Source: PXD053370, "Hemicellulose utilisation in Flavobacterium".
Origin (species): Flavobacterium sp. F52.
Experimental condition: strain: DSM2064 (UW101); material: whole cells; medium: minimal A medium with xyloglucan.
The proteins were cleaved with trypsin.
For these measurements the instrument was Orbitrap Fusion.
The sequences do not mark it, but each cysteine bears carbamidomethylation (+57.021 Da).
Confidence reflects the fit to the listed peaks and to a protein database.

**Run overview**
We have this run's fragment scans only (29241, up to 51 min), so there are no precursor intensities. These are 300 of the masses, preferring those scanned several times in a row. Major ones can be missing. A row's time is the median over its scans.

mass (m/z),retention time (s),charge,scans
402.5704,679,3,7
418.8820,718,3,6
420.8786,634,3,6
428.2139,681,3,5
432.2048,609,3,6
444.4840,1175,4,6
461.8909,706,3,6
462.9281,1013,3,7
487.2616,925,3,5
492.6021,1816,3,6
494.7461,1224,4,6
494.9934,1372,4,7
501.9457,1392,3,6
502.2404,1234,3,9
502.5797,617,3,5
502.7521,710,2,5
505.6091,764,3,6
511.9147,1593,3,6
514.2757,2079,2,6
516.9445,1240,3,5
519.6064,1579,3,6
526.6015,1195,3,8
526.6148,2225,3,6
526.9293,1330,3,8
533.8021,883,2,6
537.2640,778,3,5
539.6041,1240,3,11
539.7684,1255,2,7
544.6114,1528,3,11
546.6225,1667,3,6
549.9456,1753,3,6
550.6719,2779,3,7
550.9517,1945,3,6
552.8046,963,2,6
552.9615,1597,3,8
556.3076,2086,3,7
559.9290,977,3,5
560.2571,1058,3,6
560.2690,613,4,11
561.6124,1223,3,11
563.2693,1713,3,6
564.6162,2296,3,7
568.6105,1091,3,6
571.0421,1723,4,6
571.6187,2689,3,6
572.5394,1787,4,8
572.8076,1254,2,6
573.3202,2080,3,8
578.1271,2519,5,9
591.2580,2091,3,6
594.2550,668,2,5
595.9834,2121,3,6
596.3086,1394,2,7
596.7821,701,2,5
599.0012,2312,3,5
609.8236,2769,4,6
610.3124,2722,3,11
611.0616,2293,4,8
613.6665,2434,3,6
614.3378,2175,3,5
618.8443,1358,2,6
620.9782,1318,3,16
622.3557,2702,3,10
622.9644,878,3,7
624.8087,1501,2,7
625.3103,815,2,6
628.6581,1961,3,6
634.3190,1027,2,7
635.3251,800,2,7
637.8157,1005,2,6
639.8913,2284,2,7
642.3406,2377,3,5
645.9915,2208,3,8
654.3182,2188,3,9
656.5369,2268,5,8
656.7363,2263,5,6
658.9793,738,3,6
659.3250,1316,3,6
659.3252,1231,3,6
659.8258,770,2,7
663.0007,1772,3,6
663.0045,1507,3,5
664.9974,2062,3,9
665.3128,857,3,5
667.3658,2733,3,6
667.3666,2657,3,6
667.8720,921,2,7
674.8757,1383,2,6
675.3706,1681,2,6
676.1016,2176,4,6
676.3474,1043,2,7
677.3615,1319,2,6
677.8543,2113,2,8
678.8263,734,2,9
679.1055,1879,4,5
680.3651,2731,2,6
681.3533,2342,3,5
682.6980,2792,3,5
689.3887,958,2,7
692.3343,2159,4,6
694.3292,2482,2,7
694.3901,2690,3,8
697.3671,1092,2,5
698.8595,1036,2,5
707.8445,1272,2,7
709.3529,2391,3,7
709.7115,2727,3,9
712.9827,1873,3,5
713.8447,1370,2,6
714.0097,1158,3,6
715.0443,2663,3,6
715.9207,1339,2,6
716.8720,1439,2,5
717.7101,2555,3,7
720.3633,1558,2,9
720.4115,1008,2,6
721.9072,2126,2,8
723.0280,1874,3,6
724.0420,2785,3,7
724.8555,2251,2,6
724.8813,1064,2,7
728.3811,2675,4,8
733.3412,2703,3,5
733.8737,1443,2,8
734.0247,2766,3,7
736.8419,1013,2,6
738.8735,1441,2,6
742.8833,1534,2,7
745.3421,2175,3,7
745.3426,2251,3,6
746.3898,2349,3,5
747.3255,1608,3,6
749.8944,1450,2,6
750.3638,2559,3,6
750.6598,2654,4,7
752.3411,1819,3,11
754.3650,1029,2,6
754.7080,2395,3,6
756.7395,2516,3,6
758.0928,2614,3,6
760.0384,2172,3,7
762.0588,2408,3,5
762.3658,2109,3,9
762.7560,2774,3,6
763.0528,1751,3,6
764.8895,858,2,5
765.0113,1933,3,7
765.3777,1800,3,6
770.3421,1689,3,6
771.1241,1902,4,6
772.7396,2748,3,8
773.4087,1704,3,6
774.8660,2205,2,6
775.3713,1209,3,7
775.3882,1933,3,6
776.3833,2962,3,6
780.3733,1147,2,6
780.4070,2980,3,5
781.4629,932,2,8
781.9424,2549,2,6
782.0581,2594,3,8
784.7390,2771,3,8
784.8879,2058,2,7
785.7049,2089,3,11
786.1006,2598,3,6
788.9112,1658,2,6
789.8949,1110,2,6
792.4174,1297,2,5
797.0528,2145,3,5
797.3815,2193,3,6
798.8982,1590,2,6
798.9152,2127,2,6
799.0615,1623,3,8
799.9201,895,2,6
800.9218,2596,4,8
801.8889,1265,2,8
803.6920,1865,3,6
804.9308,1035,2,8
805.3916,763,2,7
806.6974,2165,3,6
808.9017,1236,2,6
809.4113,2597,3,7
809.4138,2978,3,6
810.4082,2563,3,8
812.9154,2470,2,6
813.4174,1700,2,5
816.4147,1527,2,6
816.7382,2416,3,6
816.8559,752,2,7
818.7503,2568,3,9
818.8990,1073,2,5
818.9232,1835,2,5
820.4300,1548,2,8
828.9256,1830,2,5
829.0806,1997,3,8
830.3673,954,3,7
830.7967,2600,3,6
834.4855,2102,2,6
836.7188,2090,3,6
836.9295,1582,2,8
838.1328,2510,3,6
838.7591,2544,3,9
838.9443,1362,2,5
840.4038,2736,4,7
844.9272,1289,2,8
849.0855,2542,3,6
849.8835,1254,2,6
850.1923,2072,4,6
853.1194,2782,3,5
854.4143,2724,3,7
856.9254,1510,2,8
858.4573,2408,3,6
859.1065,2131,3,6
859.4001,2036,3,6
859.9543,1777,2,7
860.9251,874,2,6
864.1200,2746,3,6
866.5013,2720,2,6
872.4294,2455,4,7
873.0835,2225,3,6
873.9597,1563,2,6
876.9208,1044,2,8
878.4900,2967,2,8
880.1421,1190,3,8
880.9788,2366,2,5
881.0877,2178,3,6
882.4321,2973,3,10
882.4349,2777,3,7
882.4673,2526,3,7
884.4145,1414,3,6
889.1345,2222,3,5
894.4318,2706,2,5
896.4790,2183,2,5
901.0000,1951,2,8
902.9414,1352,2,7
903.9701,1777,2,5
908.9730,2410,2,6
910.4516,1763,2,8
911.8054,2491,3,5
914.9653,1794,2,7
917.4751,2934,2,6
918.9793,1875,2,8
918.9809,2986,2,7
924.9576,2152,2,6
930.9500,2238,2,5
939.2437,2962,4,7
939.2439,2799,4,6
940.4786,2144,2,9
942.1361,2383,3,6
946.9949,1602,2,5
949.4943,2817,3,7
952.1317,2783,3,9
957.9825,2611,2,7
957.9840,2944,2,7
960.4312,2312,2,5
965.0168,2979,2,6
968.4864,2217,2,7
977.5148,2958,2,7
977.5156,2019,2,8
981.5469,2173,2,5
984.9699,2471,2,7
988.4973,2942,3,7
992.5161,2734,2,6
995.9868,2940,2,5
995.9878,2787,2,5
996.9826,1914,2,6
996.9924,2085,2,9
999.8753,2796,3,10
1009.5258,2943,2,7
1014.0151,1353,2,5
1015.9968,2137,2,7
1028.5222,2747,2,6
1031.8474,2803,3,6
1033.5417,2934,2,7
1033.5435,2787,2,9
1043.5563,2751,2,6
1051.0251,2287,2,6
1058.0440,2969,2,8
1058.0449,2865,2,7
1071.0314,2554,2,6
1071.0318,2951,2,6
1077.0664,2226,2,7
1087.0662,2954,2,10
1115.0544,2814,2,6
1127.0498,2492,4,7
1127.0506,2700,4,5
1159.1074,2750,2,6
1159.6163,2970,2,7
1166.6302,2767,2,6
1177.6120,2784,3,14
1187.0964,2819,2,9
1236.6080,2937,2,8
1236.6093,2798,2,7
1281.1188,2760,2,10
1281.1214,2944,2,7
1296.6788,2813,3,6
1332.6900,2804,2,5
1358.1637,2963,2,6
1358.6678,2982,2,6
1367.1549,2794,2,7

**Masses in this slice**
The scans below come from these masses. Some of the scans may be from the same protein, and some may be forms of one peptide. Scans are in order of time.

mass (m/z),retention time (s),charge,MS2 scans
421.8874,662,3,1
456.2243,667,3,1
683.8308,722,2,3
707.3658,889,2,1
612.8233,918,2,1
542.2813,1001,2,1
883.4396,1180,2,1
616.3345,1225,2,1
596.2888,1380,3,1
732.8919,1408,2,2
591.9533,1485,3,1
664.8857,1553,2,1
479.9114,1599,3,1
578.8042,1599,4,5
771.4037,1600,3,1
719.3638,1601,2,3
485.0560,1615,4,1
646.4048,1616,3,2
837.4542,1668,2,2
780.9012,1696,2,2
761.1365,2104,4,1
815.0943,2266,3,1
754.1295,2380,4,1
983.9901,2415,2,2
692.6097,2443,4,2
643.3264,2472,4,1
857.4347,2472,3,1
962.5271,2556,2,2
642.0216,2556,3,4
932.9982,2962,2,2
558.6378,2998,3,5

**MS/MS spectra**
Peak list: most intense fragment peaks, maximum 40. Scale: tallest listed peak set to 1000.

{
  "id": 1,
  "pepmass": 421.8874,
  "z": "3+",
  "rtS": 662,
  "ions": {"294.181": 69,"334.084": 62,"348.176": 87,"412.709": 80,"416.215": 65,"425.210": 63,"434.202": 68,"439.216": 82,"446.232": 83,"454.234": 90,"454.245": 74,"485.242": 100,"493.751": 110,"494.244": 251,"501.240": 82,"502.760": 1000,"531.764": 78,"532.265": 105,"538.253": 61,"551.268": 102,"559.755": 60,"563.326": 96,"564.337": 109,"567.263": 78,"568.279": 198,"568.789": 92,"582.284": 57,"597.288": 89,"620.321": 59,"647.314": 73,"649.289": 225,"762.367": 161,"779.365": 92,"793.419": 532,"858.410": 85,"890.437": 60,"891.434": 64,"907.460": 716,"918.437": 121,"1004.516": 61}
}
Assignments:
y4: 563.326
y6: 793.419
y7: 907.460
y7++: 454.234
y8: 1004.516
y8++: 502.760
y9++: 568.279
y7-NH3: 890.437
y8-H2O++: 493.751
y8-NH3++: 494.244
p-NH3+++: 416.215
internal NTER: 501.240
y7-NH3 iso1: 891.434
Call: KMPNTERPYK
Estimated confidence: secure, 99%
Other candidates: n/a

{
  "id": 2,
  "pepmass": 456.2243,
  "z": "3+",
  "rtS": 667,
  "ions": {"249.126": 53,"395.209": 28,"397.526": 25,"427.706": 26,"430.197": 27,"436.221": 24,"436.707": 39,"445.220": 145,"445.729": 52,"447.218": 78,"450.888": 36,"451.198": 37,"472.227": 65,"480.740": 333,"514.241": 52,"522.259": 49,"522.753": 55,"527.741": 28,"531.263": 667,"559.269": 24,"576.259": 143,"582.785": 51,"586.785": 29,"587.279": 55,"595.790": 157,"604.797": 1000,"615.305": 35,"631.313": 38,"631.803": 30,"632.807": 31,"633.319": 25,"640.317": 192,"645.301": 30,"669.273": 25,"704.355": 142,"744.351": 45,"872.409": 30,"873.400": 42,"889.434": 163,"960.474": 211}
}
Assignments:
y4: 447.218
y5: 576.259
y6: 704.355
y8: 889.434
y8++: 445.220
y9: 960.474
y9++: 480.740
y10++: 531.263
y11++: 604.797
y12++: 640.317
y8-NH3: 872.409
y8-NH3++: 436.707
y9-NH3++: 472.227
y10-H2O++: 522.259
y10-NH3++: 522.753
y11-H2O++: 595.790
y12-H2O++: 631.313
y12-NH3++: 631.803
b7-H2O: 645.301
Call: SAFTAGQKEENGK
Estimated confidence: secure, 99%
Other candidates: n/a

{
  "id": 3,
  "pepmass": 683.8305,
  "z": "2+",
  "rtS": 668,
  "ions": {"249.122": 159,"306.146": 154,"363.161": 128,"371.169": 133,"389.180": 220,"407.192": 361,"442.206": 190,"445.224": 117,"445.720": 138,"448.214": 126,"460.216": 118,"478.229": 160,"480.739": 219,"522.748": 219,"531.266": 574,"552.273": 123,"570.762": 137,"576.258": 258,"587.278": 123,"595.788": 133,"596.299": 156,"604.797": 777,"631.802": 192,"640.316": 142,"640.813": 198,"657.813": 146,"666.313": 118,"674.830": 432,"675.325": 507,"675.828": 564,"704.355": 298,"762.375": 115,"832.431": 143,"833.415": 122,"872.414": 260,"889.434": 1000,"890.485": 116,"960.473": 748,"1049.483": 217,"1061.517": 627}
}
The same neutral mass as scan 2, at another charge and at about the same time. Recurring here: scan 2's y6, y8, y8++, y9, y9++, y10++, y11++ and y12++.
Assignments:
y5: 576.258
y6: 704.355
y8: 889.434
y8++: 445.224
y9: 960.473
y9++: 480.739
y10: 1061.517
y10++: 531.266
y11++: 604.797
y12++: 640.316
b3: 306.146
b4: 407.192
b5: 478.229
b10: 1049.483
y8-NH3: 872.414
y10-NH3++: 522.748
y11-H2O++: 595.788
y12-NH3++: 631.802
b4-H2O: 389.180
b5-H2O: 460.216
p-H2O++: 674.830
p-NH3++: 675.325
internal FT: 249.122
y12++ iso1: 640.813
p-NH3++ iso1: 675.828
Call: SAFTAGQKEENGK
Estimated confidence: secure, 99%
Other candidates: n/a

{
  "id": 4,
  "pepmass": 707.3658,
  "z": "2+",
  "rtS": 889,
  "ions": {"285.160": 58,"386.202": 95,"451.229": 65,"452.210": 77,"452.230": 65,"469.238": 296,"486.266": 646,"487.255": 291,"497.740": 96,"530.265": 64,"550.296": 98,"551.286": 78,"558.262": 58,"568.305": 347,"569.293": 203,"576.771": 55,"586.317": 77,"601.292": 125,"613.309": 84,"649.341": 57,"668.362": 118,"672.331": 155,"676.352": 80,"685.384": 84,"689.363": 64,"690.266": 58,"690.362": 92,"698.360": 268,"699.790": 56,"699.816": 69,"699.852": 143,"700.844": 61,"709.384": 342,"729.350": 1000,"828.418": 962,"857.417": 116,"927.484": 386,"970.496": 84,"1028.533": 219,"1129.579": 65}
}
Assignments:
y4: 486.266
y5: 601.292
y6: 672.331
y7: 729.350
y8: 828.418
y9: 927.484
y10: 1028.533
y11: 1129.579
b4: 386.202
b6: 586.317
b7: 685.384
y12-H2O++: 613.309
b5-H2O: 469.238
b6-H2O: 568.305
b6-NH3: 569.293
b7-NH3: 668.362
p-H2O++: 698.360
Call: VANTTVVGADPQNK
Estimated confidence: secure, 99%
Other candidates: n/a

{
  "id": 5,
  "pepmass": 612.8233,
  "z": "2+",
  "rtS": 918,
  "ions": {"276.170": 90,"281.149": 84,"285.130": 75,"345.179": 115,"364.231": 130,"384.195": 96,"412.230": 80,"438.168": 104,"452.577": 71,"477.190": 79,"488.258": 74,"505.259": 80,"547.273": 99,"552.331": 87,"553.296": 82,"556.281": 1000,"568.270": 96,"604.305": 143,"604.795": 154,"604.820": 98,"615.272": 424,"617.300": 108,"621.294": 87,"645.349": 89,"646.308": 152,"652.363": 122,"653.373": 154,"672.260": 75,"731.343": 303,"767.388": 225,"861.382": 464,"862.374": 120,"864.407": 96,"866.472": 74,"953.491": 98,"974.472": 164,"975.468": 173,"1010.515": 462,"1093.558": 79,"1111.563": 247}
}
Assignments:
y4: 553.296
y5: 652.363
y6: 767.388
y6++: 384.195
y7: 866.472
y8: 953.491
y9: 1010.515
y10: 1111.563
y10++: 556.281
y10-H2O: 1093.558
y10-H2O++: 547.273
p-NH3++: 604.305
Call: ITGSVDVYDKK
Estimated confidence: secure, 99%
Other candidates: n/a

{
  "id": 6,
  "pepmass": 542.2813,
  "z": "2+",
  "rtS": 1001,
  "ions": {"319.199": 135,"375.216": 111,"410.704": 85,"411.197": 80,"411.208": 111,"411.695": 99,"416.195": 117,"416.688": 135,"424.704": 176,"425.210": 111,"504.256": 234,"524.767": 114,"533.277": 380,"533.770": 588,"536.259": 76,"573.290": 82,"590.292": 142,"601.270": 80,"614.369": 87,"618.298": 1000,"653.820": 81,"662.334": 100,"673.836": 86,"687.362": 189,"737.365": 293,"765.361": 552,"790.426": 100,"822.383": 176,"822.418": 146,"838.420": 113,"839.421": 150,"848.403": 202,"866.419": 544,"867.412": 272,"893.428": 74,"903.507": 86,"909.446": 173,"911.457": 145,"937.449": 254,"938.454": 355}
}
Assignments:
y3: 319.199
b3: 375.216
b4: 504.256
b5: 618.298
b6: 765.361
b7: 866.419
b8: 937.449
y7-H2O: 838.420
y8-H2O: 909.446
b5-NH3: 601.270
b7-H2O: 848.403
b7-H2O++: 424.704
p-H2O++: 533.277
p-NH3++: 533.770
Call: RAFENFTAK
Estimated confidence: secure, 99%
Other candidates: n/a

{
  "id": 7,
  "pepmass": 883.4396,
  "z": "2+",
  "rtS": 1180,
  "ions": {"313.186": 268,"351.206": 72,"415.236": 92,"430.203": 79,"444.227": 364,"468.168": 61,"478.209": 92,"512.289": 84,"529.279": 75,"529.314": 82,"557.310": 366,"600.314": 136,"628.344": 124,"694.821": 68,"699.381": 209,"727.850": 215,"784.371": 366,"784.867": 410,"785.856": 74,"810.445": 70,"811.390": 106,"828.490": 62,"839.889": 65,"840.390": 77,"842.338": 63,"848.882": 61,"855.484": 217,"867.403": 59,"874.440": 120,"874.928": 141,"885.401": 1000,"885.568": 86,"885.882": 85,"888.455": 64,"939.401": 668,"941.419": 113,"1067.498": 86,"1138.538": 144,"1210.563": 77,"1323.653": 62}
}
Assignments:
y4: 478.209
y7: 842.338
y8: 939.401
y9: 1067.498
y10: 1138.538
y14++: 784.371
b3: 313.186
b4: 444.227
b5: 557.310
b6: 628.344
b7: 699.381
b8-NH3: 810.445
a5: 529.314
p-H2O++: 874.440
p-NH3++: 874.928
y14++ iso1: 784.867
Call: VVNMIAAKPNYSSDEK
Estimated confidence: secure, 99%
Other candidates: n/a

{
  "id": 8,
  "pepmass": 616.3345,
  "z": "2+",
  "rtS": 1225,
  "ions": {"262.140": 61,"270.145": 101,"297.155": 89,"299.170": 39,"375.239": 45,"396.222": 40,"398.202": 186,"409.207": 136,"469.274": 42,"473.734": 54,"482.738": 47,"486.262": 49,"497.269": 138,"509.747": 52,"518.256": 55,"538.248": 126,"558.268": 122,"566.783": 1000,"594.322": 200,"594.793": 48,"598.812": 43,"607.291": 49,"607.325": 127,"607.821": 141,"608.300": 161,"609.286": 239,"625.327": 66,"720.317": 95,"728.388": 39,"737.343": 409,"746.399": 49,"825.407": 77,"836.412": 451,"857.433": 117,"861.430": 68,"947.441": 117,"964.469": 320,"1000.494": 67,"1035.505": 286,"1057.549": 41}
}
Assignments:
y3: 375.239
y6: 746.399
y7: 861.430
b4: 486.262
b6: 728.388
b7: 857.433
b9: 1057.549
y8-NH3: 1000.494
p-H2O++: 607.325
p-NH3++: 607.821
Call: TIRDEIEISR
Estimated confidence: probable, 90%
Other candidates: n/a
Probably co-isolated: TPAQVQAEFDK (2+), giving y2 262.140, b3 270.145, b4 398.202, y3 409.207, b5 497.269, y4 538.248, y5 609.286, b6 625.327, y6 737.343, b8 825.407, y7 836.412, y8 964.469, y9 1035.505

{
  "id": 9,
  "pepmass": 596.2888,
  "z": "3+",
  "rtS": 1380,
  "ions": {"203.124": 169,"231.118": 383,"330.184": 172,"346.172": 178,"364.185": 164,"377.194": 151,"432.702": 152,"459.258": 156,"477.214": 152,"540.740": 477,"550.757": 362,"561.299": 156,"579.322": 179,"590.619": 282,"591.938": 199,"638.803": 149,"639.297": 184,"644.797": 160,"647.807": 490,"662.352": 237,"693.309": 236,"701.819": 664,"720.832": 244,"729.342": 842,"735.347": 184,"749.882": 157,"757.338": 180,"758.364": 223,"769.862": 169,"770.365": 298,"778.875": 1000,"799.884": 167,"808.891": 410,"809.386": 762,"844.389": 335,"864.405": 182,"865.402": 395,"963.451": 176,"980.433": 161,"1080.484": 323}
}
Assignments:
y5: 561.299
y6: 662.352
y8: 864.405
y8++: 432.702
y10: 1080.484
y10++: 540.740
y12++: 647.807
y13++: 729.342
y14++: 778.875
y15++: 844.389
b2: 231.118
b3: 330.184
y12-H2O++: 638.803
y12-NH3++: 639.297
y13-NH3++: 720.832
y14-H2O++: 769.862
y14-NH3++: 770.365
a2: 203.124
p-NH3+++: 590.619
internal VYT: 364.185
Call: VMVYTLTDSDTNKDGK
Estimated confidence: secure, 99%
Other candidates: n/a

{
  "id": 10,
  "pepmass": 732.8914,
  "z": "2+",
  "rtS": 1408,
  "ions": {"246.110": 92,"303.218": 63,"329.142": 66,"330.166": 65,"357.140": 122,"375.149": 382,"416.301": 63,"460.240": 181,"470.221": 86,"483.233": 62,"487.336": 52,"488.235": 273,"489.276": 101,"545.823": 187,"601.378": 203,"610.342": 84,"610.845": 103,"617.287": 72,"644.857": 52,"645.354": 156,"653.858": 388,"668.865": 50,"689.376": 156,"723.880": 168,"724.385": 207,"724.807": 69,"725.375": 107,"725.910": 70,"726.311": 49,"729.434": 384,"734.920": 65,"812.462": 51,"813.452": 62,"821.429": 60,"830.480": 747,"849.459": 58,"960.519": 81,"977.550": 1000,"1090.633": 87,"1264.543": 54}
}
Assignments:
y2: 303.218
y3: 416.301
y4: 487.336
y5: 601.378
y6: 729.434
y7: 830.480
y8: 977.550
y8++: 489.276
y9: 1090.633
y9++: 545.823
y10++: 610.342
y11++: 653.858
y12++: 689.376
b3: 246.110
b4: 375.149
b5: 488.235
y7-H2O: 812.462
y7-NH3: 813.452
y8-NH3: 960.519
y11-H2O++: 644.857
y11-NH3++: 645.354
b4-H2O: 357.140
b5-H2O: 470.221
b6-H2O: 617.287
a5: 460.240
p-H2O++: 723.880
p-NH3++: 724.385
internal SEI: 330.166
y10++ iso1: 610.845
Call: SASEIFTQNALRK
Estimated confidence: secure, 99%
Other candidates: n/a

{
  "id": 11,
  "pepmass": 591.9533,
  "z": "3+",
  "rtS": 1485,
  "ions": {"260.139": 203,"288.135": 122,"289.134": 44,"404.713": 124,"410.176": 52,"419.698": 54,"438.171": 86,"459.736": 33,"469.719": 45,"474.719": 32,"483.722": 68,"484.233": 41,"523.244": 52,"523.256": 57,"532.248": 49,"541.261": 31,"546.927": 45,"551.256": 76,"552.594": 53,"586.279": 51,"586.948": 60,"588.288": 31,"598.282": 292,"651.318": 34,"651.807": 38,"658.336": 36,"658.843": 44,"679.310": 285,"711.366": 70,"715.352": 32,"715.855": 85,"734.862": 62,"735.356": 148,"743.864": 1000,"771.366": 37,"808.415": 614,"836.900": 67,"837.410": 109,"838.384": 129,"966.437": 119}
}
Assignments:
y5: 541.261
y6: 598.282
y7: 711.366
y8: 808.415
y8++: 404.713
y12++: 658.336
y14++: 715.352
y15++: 743.864
y16++: 836.900
b2: 288.135
b8: 838.384
b8++: 419.698
b9: 966.437
b9++: 483.722
b10++: 532.248
y5-H2O: 523.256
y9-H2O++: 459.736
y15-H2O++: 734.862
y15-NH3++: 735.356
b9-H2O++: 474.719
b10-H2O++: 523.244
b13-H2O++: 651.807
a2: 260.139
p-NH3+++: 586.279
y12++ iso1: 658.843
Call: TWGGGHEIQPLGSSYGK
Estimated confidence: secure, 99%
Other candidates: n/a

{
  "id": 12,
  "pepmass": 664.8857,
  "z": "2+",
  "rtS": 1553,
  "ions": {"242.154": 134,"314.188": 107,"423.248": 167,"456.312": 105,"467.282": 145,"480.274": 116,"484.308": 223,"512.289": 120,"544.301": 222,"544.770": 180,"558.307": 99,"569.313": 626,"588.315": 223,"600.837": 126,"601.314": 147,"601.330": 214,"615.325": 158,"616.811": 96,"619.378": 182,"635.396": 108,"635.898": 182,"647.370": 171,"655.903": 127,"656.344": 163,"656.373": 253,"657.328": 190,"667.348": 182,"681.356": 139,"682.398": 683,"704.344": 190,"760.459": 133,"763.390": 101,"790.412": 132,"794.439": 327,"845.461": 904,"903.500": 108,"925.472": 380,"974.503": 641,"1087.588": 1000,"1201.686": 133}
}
Assignments:
y4: 512.289
y5: 569.313
y6: 682.398
y7: 845.461
y8: 974.503
y9: 1087.588
y9++: 544.301
y10++: 600.837
b4: 484.308
b5: 647.370
b6: 760.459
b4-NH3: 467.282
a5: 619.378
p-NH3++: 656.373
Call: KILEYLGLSHR
Estimated confidence: secure, 99%
Other candidates: n/a

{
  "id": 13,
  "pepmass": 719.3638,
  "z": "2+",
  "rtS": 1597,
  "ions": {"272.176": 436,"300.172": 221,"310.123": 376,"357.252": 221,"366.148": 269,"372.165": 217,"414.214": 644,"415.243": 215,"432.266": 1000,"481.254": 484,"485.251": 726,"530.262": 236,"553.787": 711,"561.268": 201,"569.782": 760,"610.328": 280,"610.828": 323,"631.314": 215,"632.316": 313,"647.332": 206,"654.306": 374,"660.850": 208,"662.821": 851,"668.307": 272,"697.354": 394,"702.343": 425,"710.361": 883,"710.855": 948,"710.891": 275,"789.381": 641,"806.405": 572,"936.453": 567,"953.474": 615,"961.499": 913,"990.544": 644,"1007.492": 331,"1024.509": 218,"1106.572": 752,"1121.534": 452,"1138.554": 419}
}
Assignments:
y3: 432.266
y7: 806.405
y8: 953.474
y9: 1024.509
y10: 1138.554
y10++: 569.782
y11++: 662.821
b2: 300.172
b3: 414.214
b4: 485.251
b5: 632.316
y3-NH3: 415.243
y4-NH3: 530.262
y5-NH3: 631.314
y6-NH3: 702.343
y7-NH3: 789.381
y8-NH3: 936.453
y9-NH3: 1007.492
y10-NH3: 1121.534
y10-NH3++: 561.268
y11-NH3++: 654.306
a2: 272.176
p-H2O++: 710.361
p-NH3++: 710.855
internal WNA: 372.165
Call: LWNAFSATDTRR
Estimated confidence: secure, 99%
Other candidates: n/a

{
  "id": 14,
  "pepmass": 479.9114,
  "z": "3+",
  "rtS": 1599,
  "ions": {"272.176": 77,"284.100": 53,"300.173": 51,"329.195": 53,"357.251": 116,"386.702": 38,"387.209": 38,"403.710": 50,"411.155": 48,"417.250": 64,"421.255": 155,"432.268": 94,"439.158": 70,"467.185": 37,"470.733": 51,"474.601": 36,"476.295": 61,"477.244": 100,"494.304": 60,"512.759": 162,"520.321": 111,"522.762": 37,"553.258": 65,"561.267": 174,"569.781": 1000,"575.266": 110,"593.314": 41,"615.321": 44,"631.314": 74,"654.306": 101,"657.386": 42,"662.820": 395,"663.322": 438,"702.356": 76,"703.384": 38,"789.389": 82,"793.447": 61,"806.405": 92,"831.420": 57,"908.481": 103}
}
Same neutral mass as scan 13, in a different charge state and at about the same time. Recurring here: scan 13's b2, y3, y7, y10++ and y11++.
Assignments:
y3: 432.268
y7: 806.405
y7++: 403.710
y8++: 477.244
y9++: 512.759
y10++: 569.781
y11++: 662.820
b2: 300.173
y5-NH3: 631.314
y6-NH3: 702.356
y7-NH3: 789.389
y10-NH3++: 561.267
y11-NH3++: 654.306
a2: 272.176
y11++ iso1: 663.322
Call: LWNAFSATDTRR
Estimated confidence: secure, 99%
Other candidates: n/a

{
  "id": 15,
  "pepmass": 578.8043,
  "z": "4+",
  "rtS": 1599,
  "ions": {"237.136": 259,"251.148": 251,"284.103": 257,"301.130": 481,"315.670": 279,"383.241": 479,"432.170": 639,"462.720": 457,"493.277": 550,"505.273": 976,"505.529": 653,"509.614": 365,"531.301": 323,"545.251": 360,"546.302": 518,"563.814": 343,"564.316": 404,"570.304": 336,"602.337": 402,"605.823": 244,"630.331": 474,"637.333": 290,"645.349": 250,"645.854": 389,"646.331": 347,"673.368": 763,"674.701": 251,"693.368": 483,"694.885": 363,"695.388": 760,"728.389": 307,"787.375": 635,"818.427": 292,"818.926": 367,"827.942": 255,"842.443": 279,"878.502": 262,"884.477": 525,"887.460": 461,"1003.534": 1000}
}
Assignments:
y3: 383.241
y4: 546.302
y5: 693.368
y8: 1003.534
y11++: 645.349
y12++: 694.885
y14++: 827.942
y15++: 884.477
y17+++: 673.368
y17++++: 505.273
b3: 432.170
b4: 545.251
b6: 787.375
b7++: 462.720
y14-H2O++: 818.926
b11-H2O++: 646.331
internal HL: 251.148
internal YH: 301.130
internal HLLE: 493.277
y17++++ iso1: 505.529
y11++ iso1: 645.854
Call: MYHLLEHVGTKPNVFYHVK
Estimated confidence: secure, 99%
Other candidates: n/a

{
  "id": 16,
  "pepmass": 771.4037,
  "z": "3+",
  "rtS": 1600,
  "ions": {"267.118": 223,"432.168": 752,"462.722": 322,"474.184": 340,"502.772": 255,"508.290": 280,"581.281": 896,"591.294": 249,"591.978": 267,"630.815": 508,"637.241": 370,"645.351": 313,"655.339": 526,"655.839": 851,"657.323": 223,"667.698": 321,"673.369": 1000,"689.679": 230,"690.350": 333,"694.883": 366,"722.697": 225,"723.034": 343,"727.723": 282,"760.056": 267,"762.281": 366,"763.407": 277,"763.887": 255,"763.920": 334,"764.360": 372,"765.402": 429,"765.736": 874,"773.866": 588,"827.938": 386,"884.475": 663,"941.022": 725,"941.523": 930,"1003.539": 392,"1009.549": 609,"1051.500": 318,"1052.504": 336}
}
Same neutral mass as scan 15, at another charge and at about the same time. Recurring here: that scan's b3, b7++, y8, y11++, y12++, y14++, y15++ and y17+++.
Assignments:
y8: 1003.539
y11++: 645.351
y12++: 694.883
y13++: 763.407
y14++: 827.938
y15++: 884.475
y16++: 941.022
y17++: 1009.549
y17+++: 673.369
y18+++: 727.723
b3: 432.168
b7++: 462.722
b10++: 591.294
b11++: 655.339
a2: 267.118
p-H2O+++: 765.402
p-NH3+++: 765.736
y16++ iso1: 941.523
Call: MYHLLEHVGTKPNVFYHVK
Estimated confidence: secure, 99%
Other candidates: n/a

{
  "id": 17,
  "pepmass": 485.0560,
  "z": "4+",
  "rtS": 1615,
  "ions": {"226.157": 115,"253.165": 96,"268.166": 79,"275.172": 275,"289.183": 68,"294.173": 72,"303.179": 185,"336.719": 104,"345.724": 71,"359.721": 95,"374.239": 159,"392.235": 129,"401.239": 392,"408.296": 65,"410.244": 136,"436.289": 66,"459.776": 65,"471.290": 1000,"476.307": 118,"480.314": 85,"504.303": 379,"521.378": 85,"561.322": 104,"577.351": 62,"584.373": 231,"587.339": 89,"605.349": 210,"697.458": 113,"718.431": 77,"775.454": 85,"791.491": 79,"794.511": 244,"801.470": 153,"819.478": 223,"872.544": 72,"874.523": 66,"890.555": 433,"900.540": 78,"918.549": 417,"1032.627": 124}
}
Assignments:
y3: 275.172
y4: 374.239
y5: 471.290
y6: 584.373
y7: 697.458
y8: 794.511
b4: 504.303
b5: 605.349
b5++: 303.179
b6: 718.431
b6++: 359.721
b7: 819.478
b7++: 410.244
b8: 918.549
b8++: 459.776
b2-NH3: 253.165
b5-H2O: 587.339
b5-H2O++: 294.173
b7-H2O: 801.470
b7-H2O++: 401.239
b8-H2O: 900.540
a4: 476.307
a5: 577.351
a7: 791.491
a8: 890.555
internal PVA: 268.166
internal PKPL: 436.289
Call: LRPHTLTVPKPLIPVAGK
Estimated confidence: secure, 99%
Other candidates: n/a

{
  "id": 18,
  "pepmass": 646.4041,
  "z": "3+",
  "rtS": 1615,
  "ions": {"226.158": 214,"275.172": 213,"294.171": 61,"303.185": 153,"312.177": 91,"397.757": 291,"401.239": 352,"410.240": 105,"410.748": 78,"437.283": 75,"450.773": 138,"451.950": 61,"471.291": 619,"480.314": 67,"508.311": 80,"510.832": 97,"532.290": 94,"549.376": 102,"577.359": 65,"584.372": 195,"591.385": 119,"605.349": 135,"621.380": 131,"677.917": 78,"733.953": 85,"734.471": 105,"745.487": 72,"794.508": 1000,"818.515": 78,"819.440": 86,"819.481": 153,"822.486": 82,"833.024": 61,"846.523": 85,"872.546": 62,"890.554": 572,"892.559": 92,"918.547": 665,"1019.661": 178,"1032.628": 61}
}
The same neutral mass as scan 17, at another charge and at about the same time. Shared peaks include scan 17's b5++, b7, b7++, b8, y3, y5, y6 and y8.
Assignments:
y3: 275.172
y5: 471.291
y6: 584.372
y8: 794.508
y8++: 397.757
y10: 1019.661
b5: 605.349
b5++: 303.185
b7: 819.481
b7++: 410.240
b8: 918.547
b9++: 508.311
b13++: 733.953
b5-H2O++: 294.171
b7-H2O++: 401.239
b8-H2O++: 450.773
a8: 890.554
internal PKPLI: 549.376
internal PLIPVA: 591.385
Call: LRPHTLTVPKPLIPVAGK
Estimated confidence: probable, 90%
Other candidates: n/a

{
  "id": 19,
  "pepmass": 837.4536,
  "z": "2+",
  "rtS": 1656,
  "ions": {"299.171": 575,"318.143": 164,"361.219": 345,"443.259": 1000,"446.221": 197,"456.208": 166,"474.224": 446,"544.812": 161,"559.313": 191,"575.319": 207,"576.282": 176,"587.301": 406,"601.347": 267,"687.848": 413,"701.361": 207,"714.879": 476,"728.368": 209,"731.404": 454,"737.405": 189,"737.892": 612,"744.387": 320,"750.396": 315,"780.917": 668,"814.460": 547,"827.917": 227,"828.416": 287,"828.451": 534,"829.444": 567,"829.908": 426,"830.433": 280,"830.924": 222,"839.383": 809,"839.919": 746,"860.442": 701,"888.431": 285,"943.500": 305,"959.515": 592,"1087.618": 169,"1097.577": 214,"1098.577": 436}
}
Assignments:
y3: 361.219
y5: 575.319
y7: 731.404
y8: 860.442
y9: 959.515
y10: 1087.618
y14++: 737.405
y15++: 780.917
b5: 474.224
b6: 587.301
b8: 814.460
b9: 943.500
b15++: 750.396
b5-H2O: 456.208
a5: 446.221
p-H2O++: 828.451
Call: ISGSELKVEGVVDVSR
Estimated confidence: secure, 99%
Other candidates: n/a

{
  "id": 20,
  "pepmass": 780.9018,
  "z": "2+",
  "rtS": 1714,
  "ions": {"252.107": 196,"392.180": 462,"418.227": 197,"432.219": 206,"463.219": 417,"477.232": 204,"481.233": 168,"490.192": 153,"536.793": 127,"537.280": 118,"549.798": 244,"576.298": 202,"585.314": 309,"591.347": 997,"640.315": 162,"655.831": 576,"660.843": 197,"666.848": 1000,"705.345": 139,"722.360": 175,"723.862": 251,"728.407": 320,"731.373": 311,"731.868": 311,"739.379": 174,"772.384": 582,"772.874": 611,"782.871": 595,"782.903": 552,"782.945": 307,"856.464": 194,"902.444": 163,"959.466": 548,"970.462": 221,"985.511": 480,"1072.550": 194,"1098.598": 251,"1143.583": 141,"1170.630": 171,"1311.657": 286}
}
Assignments:
y5: 591.347
y6: 728.407
y7: 856.464
y8: 985.511
y9: 1098.598
y9++: 549.798
y10++: 585.314
y11++: 666.848
y12++: 731.373
b3: 392.180
b4: 463.219
b5: 576.298
b6: 705.345
b8: 970.462
y12-H2O++: 722.360
p-NH3++: 772.384
internal EYAI: 477.232
y12++ iso1: 731.868
Call: VEYAIEQHPSFLK
Estimated confidence: secure, 99%
Other candidates: n/a

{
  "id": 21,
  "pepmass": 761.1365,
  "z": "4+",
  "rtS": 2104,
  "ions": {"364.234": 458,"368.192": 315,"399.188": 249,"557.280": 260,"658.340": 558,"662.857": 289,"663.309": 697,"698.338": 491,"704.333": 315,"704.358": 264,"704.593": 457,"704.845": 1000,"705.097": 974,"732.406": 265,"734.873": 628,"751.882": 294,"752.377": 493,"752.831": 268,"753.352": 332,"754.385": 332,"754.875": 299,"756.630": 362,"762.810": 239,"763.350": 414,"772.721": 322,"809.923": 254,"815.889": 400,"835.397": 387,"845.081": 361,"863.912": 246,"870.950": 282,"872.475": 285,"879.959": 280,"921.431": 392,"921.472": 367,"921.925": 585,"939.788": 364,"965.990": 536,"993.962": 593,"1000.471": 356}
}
Assignments: none made
Call: unidentified

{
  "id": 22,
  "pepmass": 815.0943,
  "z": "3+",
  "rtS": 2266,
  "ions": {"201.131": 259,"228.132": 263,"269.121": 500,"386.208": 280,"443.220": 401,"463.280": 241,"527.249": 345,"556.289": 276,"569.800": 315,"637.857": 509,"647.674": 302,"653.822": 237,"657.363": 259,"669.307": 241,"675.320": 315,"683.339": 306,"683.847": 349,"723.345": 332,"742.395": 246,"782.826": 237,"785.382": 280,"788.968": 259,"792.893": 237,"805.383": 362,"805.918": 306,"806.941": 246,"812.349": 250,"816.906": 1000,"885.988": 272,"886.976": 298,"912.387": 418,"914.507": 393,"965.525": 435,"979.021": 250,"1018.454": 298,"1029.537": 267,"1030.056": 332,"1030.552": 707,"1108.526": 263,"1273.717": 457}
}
Assignments:
y11: 1273.717
y16++: 885.988
y17++: 914.507
y19++: 1029.537
b4: 386.208
b3-H2O: 269.121
Call: NATVETGANVNVPLFINEGDKIK
Estimated confidence: uncertain, 60%
Other candidates: n/a

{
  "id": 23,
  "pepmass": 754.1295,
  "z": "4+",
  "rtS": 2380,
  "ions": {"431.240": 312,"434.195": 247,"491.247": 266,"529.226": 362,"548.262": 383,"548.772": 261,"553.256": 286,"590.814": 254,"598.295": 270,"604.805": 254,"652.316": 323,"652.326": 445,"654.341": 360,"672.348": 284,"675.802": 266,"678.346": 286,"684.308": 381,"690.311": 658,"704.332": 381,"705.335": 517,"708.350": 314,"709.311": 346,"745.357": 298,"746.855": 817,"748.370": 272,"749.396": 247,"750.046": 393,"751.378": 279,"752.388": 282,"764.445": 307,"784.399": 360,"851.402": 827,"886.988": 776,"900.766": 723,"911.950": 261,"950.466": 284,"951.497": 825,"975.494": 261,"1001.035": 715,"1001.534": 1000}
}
Assignments:
y3: 431.240
y6: 704.332
y7: 851.402
y8: 950.466
y12++: 690.311
y13++: 746.855
y25+++: 900.766
b15-H2O++: 752.388
internal PGNHFV: 652.316
Call: LTVPGNHFVVASGELIN(deam)GQEVFSADHFK
Estimated confidence: favoured, 80%
Other candidates: n/a

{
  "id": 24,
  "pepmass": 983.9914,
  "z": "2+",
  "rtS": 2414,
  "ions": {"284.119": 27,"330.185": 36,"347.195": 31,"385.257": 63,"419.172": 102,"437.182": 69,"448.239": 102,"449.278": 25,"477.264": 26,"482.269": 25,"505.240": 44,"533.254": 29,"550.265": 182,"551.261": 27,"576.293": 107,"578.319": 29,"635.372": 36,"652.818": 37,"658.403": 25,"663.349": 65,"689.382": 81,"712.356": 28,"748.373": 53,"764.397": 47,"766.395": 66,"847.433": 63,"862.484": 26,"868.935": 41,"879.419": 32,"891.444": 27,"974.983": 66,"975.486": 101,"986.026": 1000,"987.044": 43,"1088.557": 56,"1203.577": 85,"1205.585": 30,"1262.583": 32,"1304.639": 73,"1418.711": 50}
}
Assignments:
y3: 347.195
y4: 448.239
y5: 576.293
y6: 689.382
y10: 1088.557
y11: 1203.577
y12: 1304.639
y12++: 652.818
y15++: 847.433
b3: 437.182
b4: 550.265
b5: 663.349
b6: 764.397
b7: 879.419
b3-H2O: 419.172
p-H2O++: 974.983
p-NH3++: 975.486
Call: WSYILTDGENVIQTAEK
Estimated confidence: secure, 99%
Other candidates: n/a

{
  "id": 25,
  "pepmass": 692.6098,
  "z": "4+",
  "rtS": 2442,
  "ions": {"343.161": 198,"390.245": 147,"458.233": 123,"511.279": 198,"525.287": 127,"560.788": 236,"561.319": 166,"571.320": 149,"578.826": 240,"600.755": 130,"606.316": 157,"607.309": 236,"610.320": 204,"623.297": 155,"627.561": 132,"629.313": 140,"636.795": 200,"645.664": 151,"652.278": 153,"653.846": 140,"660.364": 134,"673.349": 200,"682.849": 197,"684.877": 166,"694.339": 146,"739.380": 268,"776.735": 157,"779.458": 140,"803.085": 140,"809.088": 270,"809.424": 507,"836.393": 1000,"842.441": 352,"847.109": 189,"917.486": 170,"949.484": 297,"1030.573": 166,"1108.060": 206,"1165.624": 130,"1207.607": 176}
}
Assignments:
y5: 606.316
y7: 836.393
y8: 949.484
y16++: 842.441
y21++: 1108.060
y22+++: 776.735
y23+++: 809.088
y24+++: 847.109
b3: 343.161
y23+++ iso1: 809.424
Call: DINPLMETGIHGIAVSGIITESDEKK
Estimated confidence: probable, 90%
Other candidates: n/a

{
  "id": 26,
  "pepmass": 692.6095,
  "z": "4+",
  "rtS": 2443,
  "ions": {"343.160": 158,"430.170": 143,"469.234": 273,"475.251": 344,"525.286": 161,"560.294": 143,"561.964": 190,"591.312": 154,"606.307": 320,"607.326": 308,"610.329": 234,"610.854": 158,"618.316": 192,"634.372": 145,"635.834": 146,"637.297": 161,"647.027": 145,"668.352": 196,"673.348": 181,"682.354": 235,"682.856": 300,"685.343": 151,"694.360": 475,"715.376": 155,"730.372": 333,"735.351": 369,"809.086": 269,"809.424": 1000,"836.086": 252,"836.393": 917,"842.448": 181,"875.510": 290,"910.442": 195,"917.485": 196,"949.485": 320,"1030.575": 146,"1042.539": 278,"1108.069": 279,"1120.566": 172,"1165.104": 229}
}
The same precursor as scan 25 and at about the same time. The peaks in common include that scan's b3, y5, y7, y8, y16++, y21++ and y23+++.
Assignments:
y5: 606.307
y6: 735.351
y7: 836.393
y8: 949.485
y8++: 475.251
y10++: 560.294
y16++: 842.448
y16+++: 561.964
y20++: 1042.539
y21++: 1108.069
y23+++: 809.086
b3: 343.160
Call: DINPLMETGIHGIAVSGIITESDEKK
Estimated confidence: probable, 90%
Other candidates: n/a

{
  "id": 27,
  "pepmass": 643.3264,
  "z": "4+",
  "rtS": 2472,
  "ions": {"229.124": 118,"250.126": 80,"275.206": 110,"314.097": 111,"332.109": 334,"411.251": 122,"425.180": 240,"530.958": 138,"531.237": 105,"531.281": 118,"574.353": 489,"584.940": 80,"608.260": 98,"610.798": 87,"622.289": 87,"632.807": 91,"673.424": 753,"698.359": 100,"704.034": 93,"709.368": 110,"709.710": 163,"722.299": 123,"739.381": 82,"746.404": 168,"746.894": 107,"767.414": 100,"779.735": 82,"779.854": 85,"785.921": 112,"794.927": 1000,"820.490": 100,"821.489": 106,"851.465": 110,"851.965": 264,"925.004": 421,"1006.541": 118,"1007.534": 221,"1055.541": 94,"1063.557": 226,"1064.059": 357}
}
Assignments:
y2: 275.206
y5: 574.353
y6: 673.424
y7: 820.490
y13++: 746.404
y14++: 794.927
y15++: 851.465
y16++: 925.004
y17++: 1006.541
y18++: 1063.557
y18+++: 709.368
b3: 332.109
b6: 722.299
y14-H2O++: 785.921
b3-H2O: 314.097
internal NYF: 425.180
y7 iso1: 821.489
y18++ iso1: 1064.059
Call: SEDINYFIPHVSSNFFVEGLKK
Estimated confidence: secure, 99%
Other candidates: n/a

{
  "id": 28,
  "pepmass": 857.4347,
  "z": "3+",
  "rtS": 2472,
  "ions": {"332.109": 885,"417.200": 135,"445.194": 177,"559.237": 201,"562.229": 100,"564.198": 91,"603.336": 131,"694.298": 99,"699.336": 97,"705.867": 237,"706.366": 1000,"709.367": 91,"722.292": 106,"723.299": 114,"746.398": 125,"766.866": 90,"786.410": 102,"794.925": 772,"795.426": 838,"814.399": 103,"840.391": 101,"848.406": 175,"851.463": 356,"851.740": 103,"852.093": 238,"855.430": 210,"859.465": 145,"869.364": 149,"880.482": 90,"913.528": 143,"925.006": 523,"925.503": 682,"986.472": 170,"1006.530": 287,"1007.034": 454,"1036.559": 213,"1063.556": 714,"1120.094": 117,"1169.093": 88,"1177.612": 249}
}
Same neutral mass as scan 27, in a different charge state and at about the same time. Recurring here: scan 27's b3, b6, y13++, y14++, y15++, y16++, y17++ and y18++.
Assignments:
y13++: 746.398
y14++: 794.925
y15++: 851.463
y16++: 925.006
y17++: 1006.530
y18++: 1063.556
y19++: 1120.094
y20++: 1177.612
b3: 332.109
b4: 445.194
b5: 559.237
b6: 722.292
b7: 869.364
y14-NH3++: 786.410
y20-NH3++: 1169.093
a4: 417.200
a6: 694.298
y14++ iso1: 795.426
y16++ iso1: 925.503
y17++ iso1: 1007.034
Call: SEDINYFIPHVSSNFFVEGLKK
Estimated confidence: probable, 90%
Other candidates: n/a

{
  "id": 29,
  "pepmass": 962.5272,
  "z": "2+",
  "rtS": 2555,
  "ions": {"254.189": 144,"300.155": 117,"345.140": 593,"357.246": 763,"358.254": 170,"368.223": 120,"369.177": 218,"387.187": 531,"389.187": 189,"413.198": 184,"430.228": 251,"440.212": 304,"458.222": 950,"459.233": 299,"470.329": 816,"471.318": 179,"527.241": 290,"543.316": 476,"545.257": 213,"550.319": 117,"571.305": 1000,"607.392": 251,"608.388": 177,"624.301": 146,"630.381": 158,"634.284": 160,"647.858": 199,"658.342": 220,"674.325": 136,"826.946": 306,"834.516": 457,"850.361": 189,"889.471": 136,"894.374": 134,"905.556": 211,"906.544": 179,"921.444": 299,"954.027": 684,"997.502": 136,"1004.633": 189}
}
Assignments:
y3: 357.246
y4: 470.329
y5: 607.392
y7: 834.516
y8: 905.556
y9: 1004.633
y15++: 826.946
b4: 387.187
b5: 458.222
b6: 571.305
b7: 658.342
b17++: 889.471
b4-H2O: 369.177
b5-H2O: 440.212
a5: 430.228
p-NH3++: 954.027
internal IDA: 300.155
Call: TGIDAISFDVANIHLPIK
Estimated confidence: secure, 99%
Other candidates: n/a

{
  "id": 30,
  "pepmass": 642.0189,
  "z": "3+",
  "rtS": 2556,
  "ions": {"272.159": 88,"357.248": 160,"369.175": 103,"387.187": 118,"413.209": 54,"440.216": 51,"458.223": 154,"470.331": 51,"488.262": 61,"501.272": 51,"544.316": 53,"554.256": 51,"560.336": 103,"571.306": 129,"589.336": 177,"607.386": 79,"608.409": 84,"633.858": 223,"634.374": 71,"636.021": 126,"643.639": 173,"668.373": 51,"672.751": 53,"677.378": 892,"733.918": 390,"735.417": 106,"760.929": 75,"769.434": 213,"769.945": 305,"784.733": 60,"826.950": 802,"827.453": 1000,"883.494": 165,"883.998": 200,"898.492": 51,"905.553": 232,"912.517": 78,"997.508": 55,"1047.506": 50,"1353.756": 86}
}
Same neutral mass as scan 29, at another charge and at about the same time. Shared peaks include scan 29's b4, b5, b6, y3, y4, y5, y8 and y15++.
Assignments:
y3: 357.248
y4: 470.331
y5: 607.386
y8: 905.553
y11++: 633.858
y12: 1353.756
y12++: 677.378
y13++: 733.918
y14++: 769.434
y15++: 826.950
y16++: 883.494
b3: 272.159
b4: 387.187
b5: 458.223
b6: 571.306
y12-H2O++: 668.373
y14-NH3++: 760.929
b4-H2O: 369.175
b5-H2O: 440.216
p-H2O+++: 636.021
y15++ iso1: 827.453
y16++ iso1: 883.998
Call: TGIDAISFDVANIHLPIK
Estimated confidence: secure, 99%
Other candidates: n/a

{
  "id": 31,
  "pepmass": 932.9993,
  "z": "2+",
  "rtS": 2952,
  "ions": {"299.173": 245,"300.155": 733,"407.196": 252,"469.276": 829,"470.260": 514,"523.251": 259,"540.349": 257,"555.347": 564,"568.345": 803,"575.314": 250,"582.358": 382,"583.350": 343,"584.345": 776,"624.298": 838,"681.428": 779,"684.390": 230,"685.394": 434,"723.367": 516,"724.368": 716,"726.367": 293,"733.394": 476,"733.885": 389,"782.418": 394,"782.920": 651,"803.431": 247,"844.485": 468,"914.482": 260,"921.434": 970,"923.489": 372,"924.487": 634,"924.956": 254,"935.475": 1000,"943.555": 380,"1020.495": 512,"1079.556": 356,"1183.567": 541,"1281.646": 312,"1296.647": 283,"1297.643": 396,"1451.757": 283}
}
Assignments: none made
Call: not identified
Several fragments fit a peptide of similar m/z: LAGGVAVLYVGAASEVEMK (2+), giving b4 299.173, y3 407.196, b6 469.276, b7 568.345, b8 681.428, y9 921.434, b10 943.555, y11 1183.567, y12 1296.647

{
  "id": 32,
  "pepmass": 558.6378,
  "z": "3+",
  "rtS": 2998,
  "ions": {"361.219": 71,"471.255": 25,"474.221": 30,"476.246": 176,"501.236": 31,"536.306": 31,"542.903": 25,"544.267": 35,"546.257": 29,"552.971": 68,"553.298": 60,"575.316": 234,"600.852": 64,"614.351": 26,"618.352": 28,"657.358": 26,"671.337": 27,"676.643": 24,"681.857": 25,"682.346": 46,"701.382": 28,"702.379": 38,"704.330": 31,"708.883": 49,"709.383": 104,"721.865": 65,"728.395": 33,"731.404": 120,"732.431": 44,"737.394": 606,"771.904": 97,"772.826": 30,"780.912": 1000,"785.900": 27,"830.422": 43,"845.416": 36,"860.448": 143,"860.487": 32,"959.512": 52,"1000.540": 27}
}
Same neutral mass as scan 19, in a different charge state, but 22 min later. Recurring here: scan 19's b5, y3, y5, y7, y8, y9, y14++ and y15++.
Assignments:
y3: 361.219
y4: 476.246
y5: 575.316
y7: 731.404
y8: 860.448
y9: 959.512
y11++: 600.852
y13++: 708.883
y14++: 737.394
y15++: 780.912
b5: 474.221
b10: 1000.540
b13++: 657.358
y9-H2O++: 471.255
y14-H2O++: 728.395
y15-H2O++: 771.904
p-NH3+++: 552.971
Call: ISGSELKVEGVVDVSR
Estimated confidence: secure, 99%
Other candidates: n/a

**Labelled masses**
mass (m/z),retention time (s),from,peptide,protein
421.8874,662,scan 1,KMPNTERPYK,-
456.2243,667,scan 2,SAFTAGQKEENGK,-
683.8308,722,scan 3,SAFTAGQKEENGK,-
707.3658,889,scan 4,VANTTVVGADPQNK,-
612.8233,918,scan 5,ITGSVDVYDKK,-
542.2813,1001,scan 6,RAFENFTAK,-
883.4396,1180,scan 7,VVNMIAAKPNYSSDEK,-
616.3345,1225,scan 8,TIRDEIEISR,-
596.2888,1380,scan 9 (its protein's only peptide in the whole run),VMVYTLTDSDTNKDGK,Putative lipoprotein (A0A1G5JIE0) (rests on one peptide)
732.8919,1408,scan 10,SASEIFTQNALRK,-
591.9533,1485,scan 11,TWGGGHEIQPLGSSYGK,-
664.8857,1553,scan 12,KILEYLGLSHR,-
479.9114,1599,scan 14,LWNAFSATDTRR,-
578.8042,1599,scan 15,MYHLLEHVGTKPNVFYHVK,-
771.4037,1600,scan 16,MYHLLEHVGTKPNVFYHVK,-
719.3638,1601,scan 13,LWNAFSATDTRR,-
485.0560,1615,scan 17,LRPHTLTVPKPLIPVAGK,Glucose-1-phosphate thymidylyltransferase (A0ABY0LBR9)
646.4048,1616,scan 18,LRPHTLTVPKPLIPVAGK,Glucose-1-phosphate thymidylyltransferase (A0ABY0LBR9)
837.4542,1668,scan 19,ISGSELKVEGVVDVSR,-
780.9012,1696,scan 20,VEYAIEQHPSFLK,Acyltransferase (A0A1G5E690)
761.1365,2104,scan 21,unknown,-
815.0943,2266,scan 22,NATVETGANVNVPLFINEGDKIK (uncertain),-
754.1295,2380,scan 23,LTVPGNHFVVASGELIN(deam)GQEVFSADHFK (uncertain),-
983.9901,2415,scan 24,WSYILTDGENVIQTAEK,-
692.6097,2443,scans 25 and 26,DINPLMETGIHGIAVSGIITESDEKK,-
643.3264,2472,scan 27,SEDINYFIPHVSSNFFVEGLKK,3-oxoacyl-(Acyl carrier protein) synthase III (A0A444W1Z9)
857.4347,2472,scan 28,SEDINYFIPHVSSNFFVEGLKK,3-oxoacyl-(Acyl carrier protein) synthase III (A0A444W1Z9)
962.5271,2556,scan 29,TGIDAISFDVANIHLPIK,Hydroxymethylglutaryl-CoA synthase (A0ABY0M2H1)
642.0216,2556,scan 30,TGIDAISFDVANIHLPIK,Hydroxymethylglutaryl-CoA synthase (A0ABY0M2H1)
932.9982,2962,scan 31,unknown,-
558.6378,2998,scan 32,ISGSELKVEGVVDVSR,-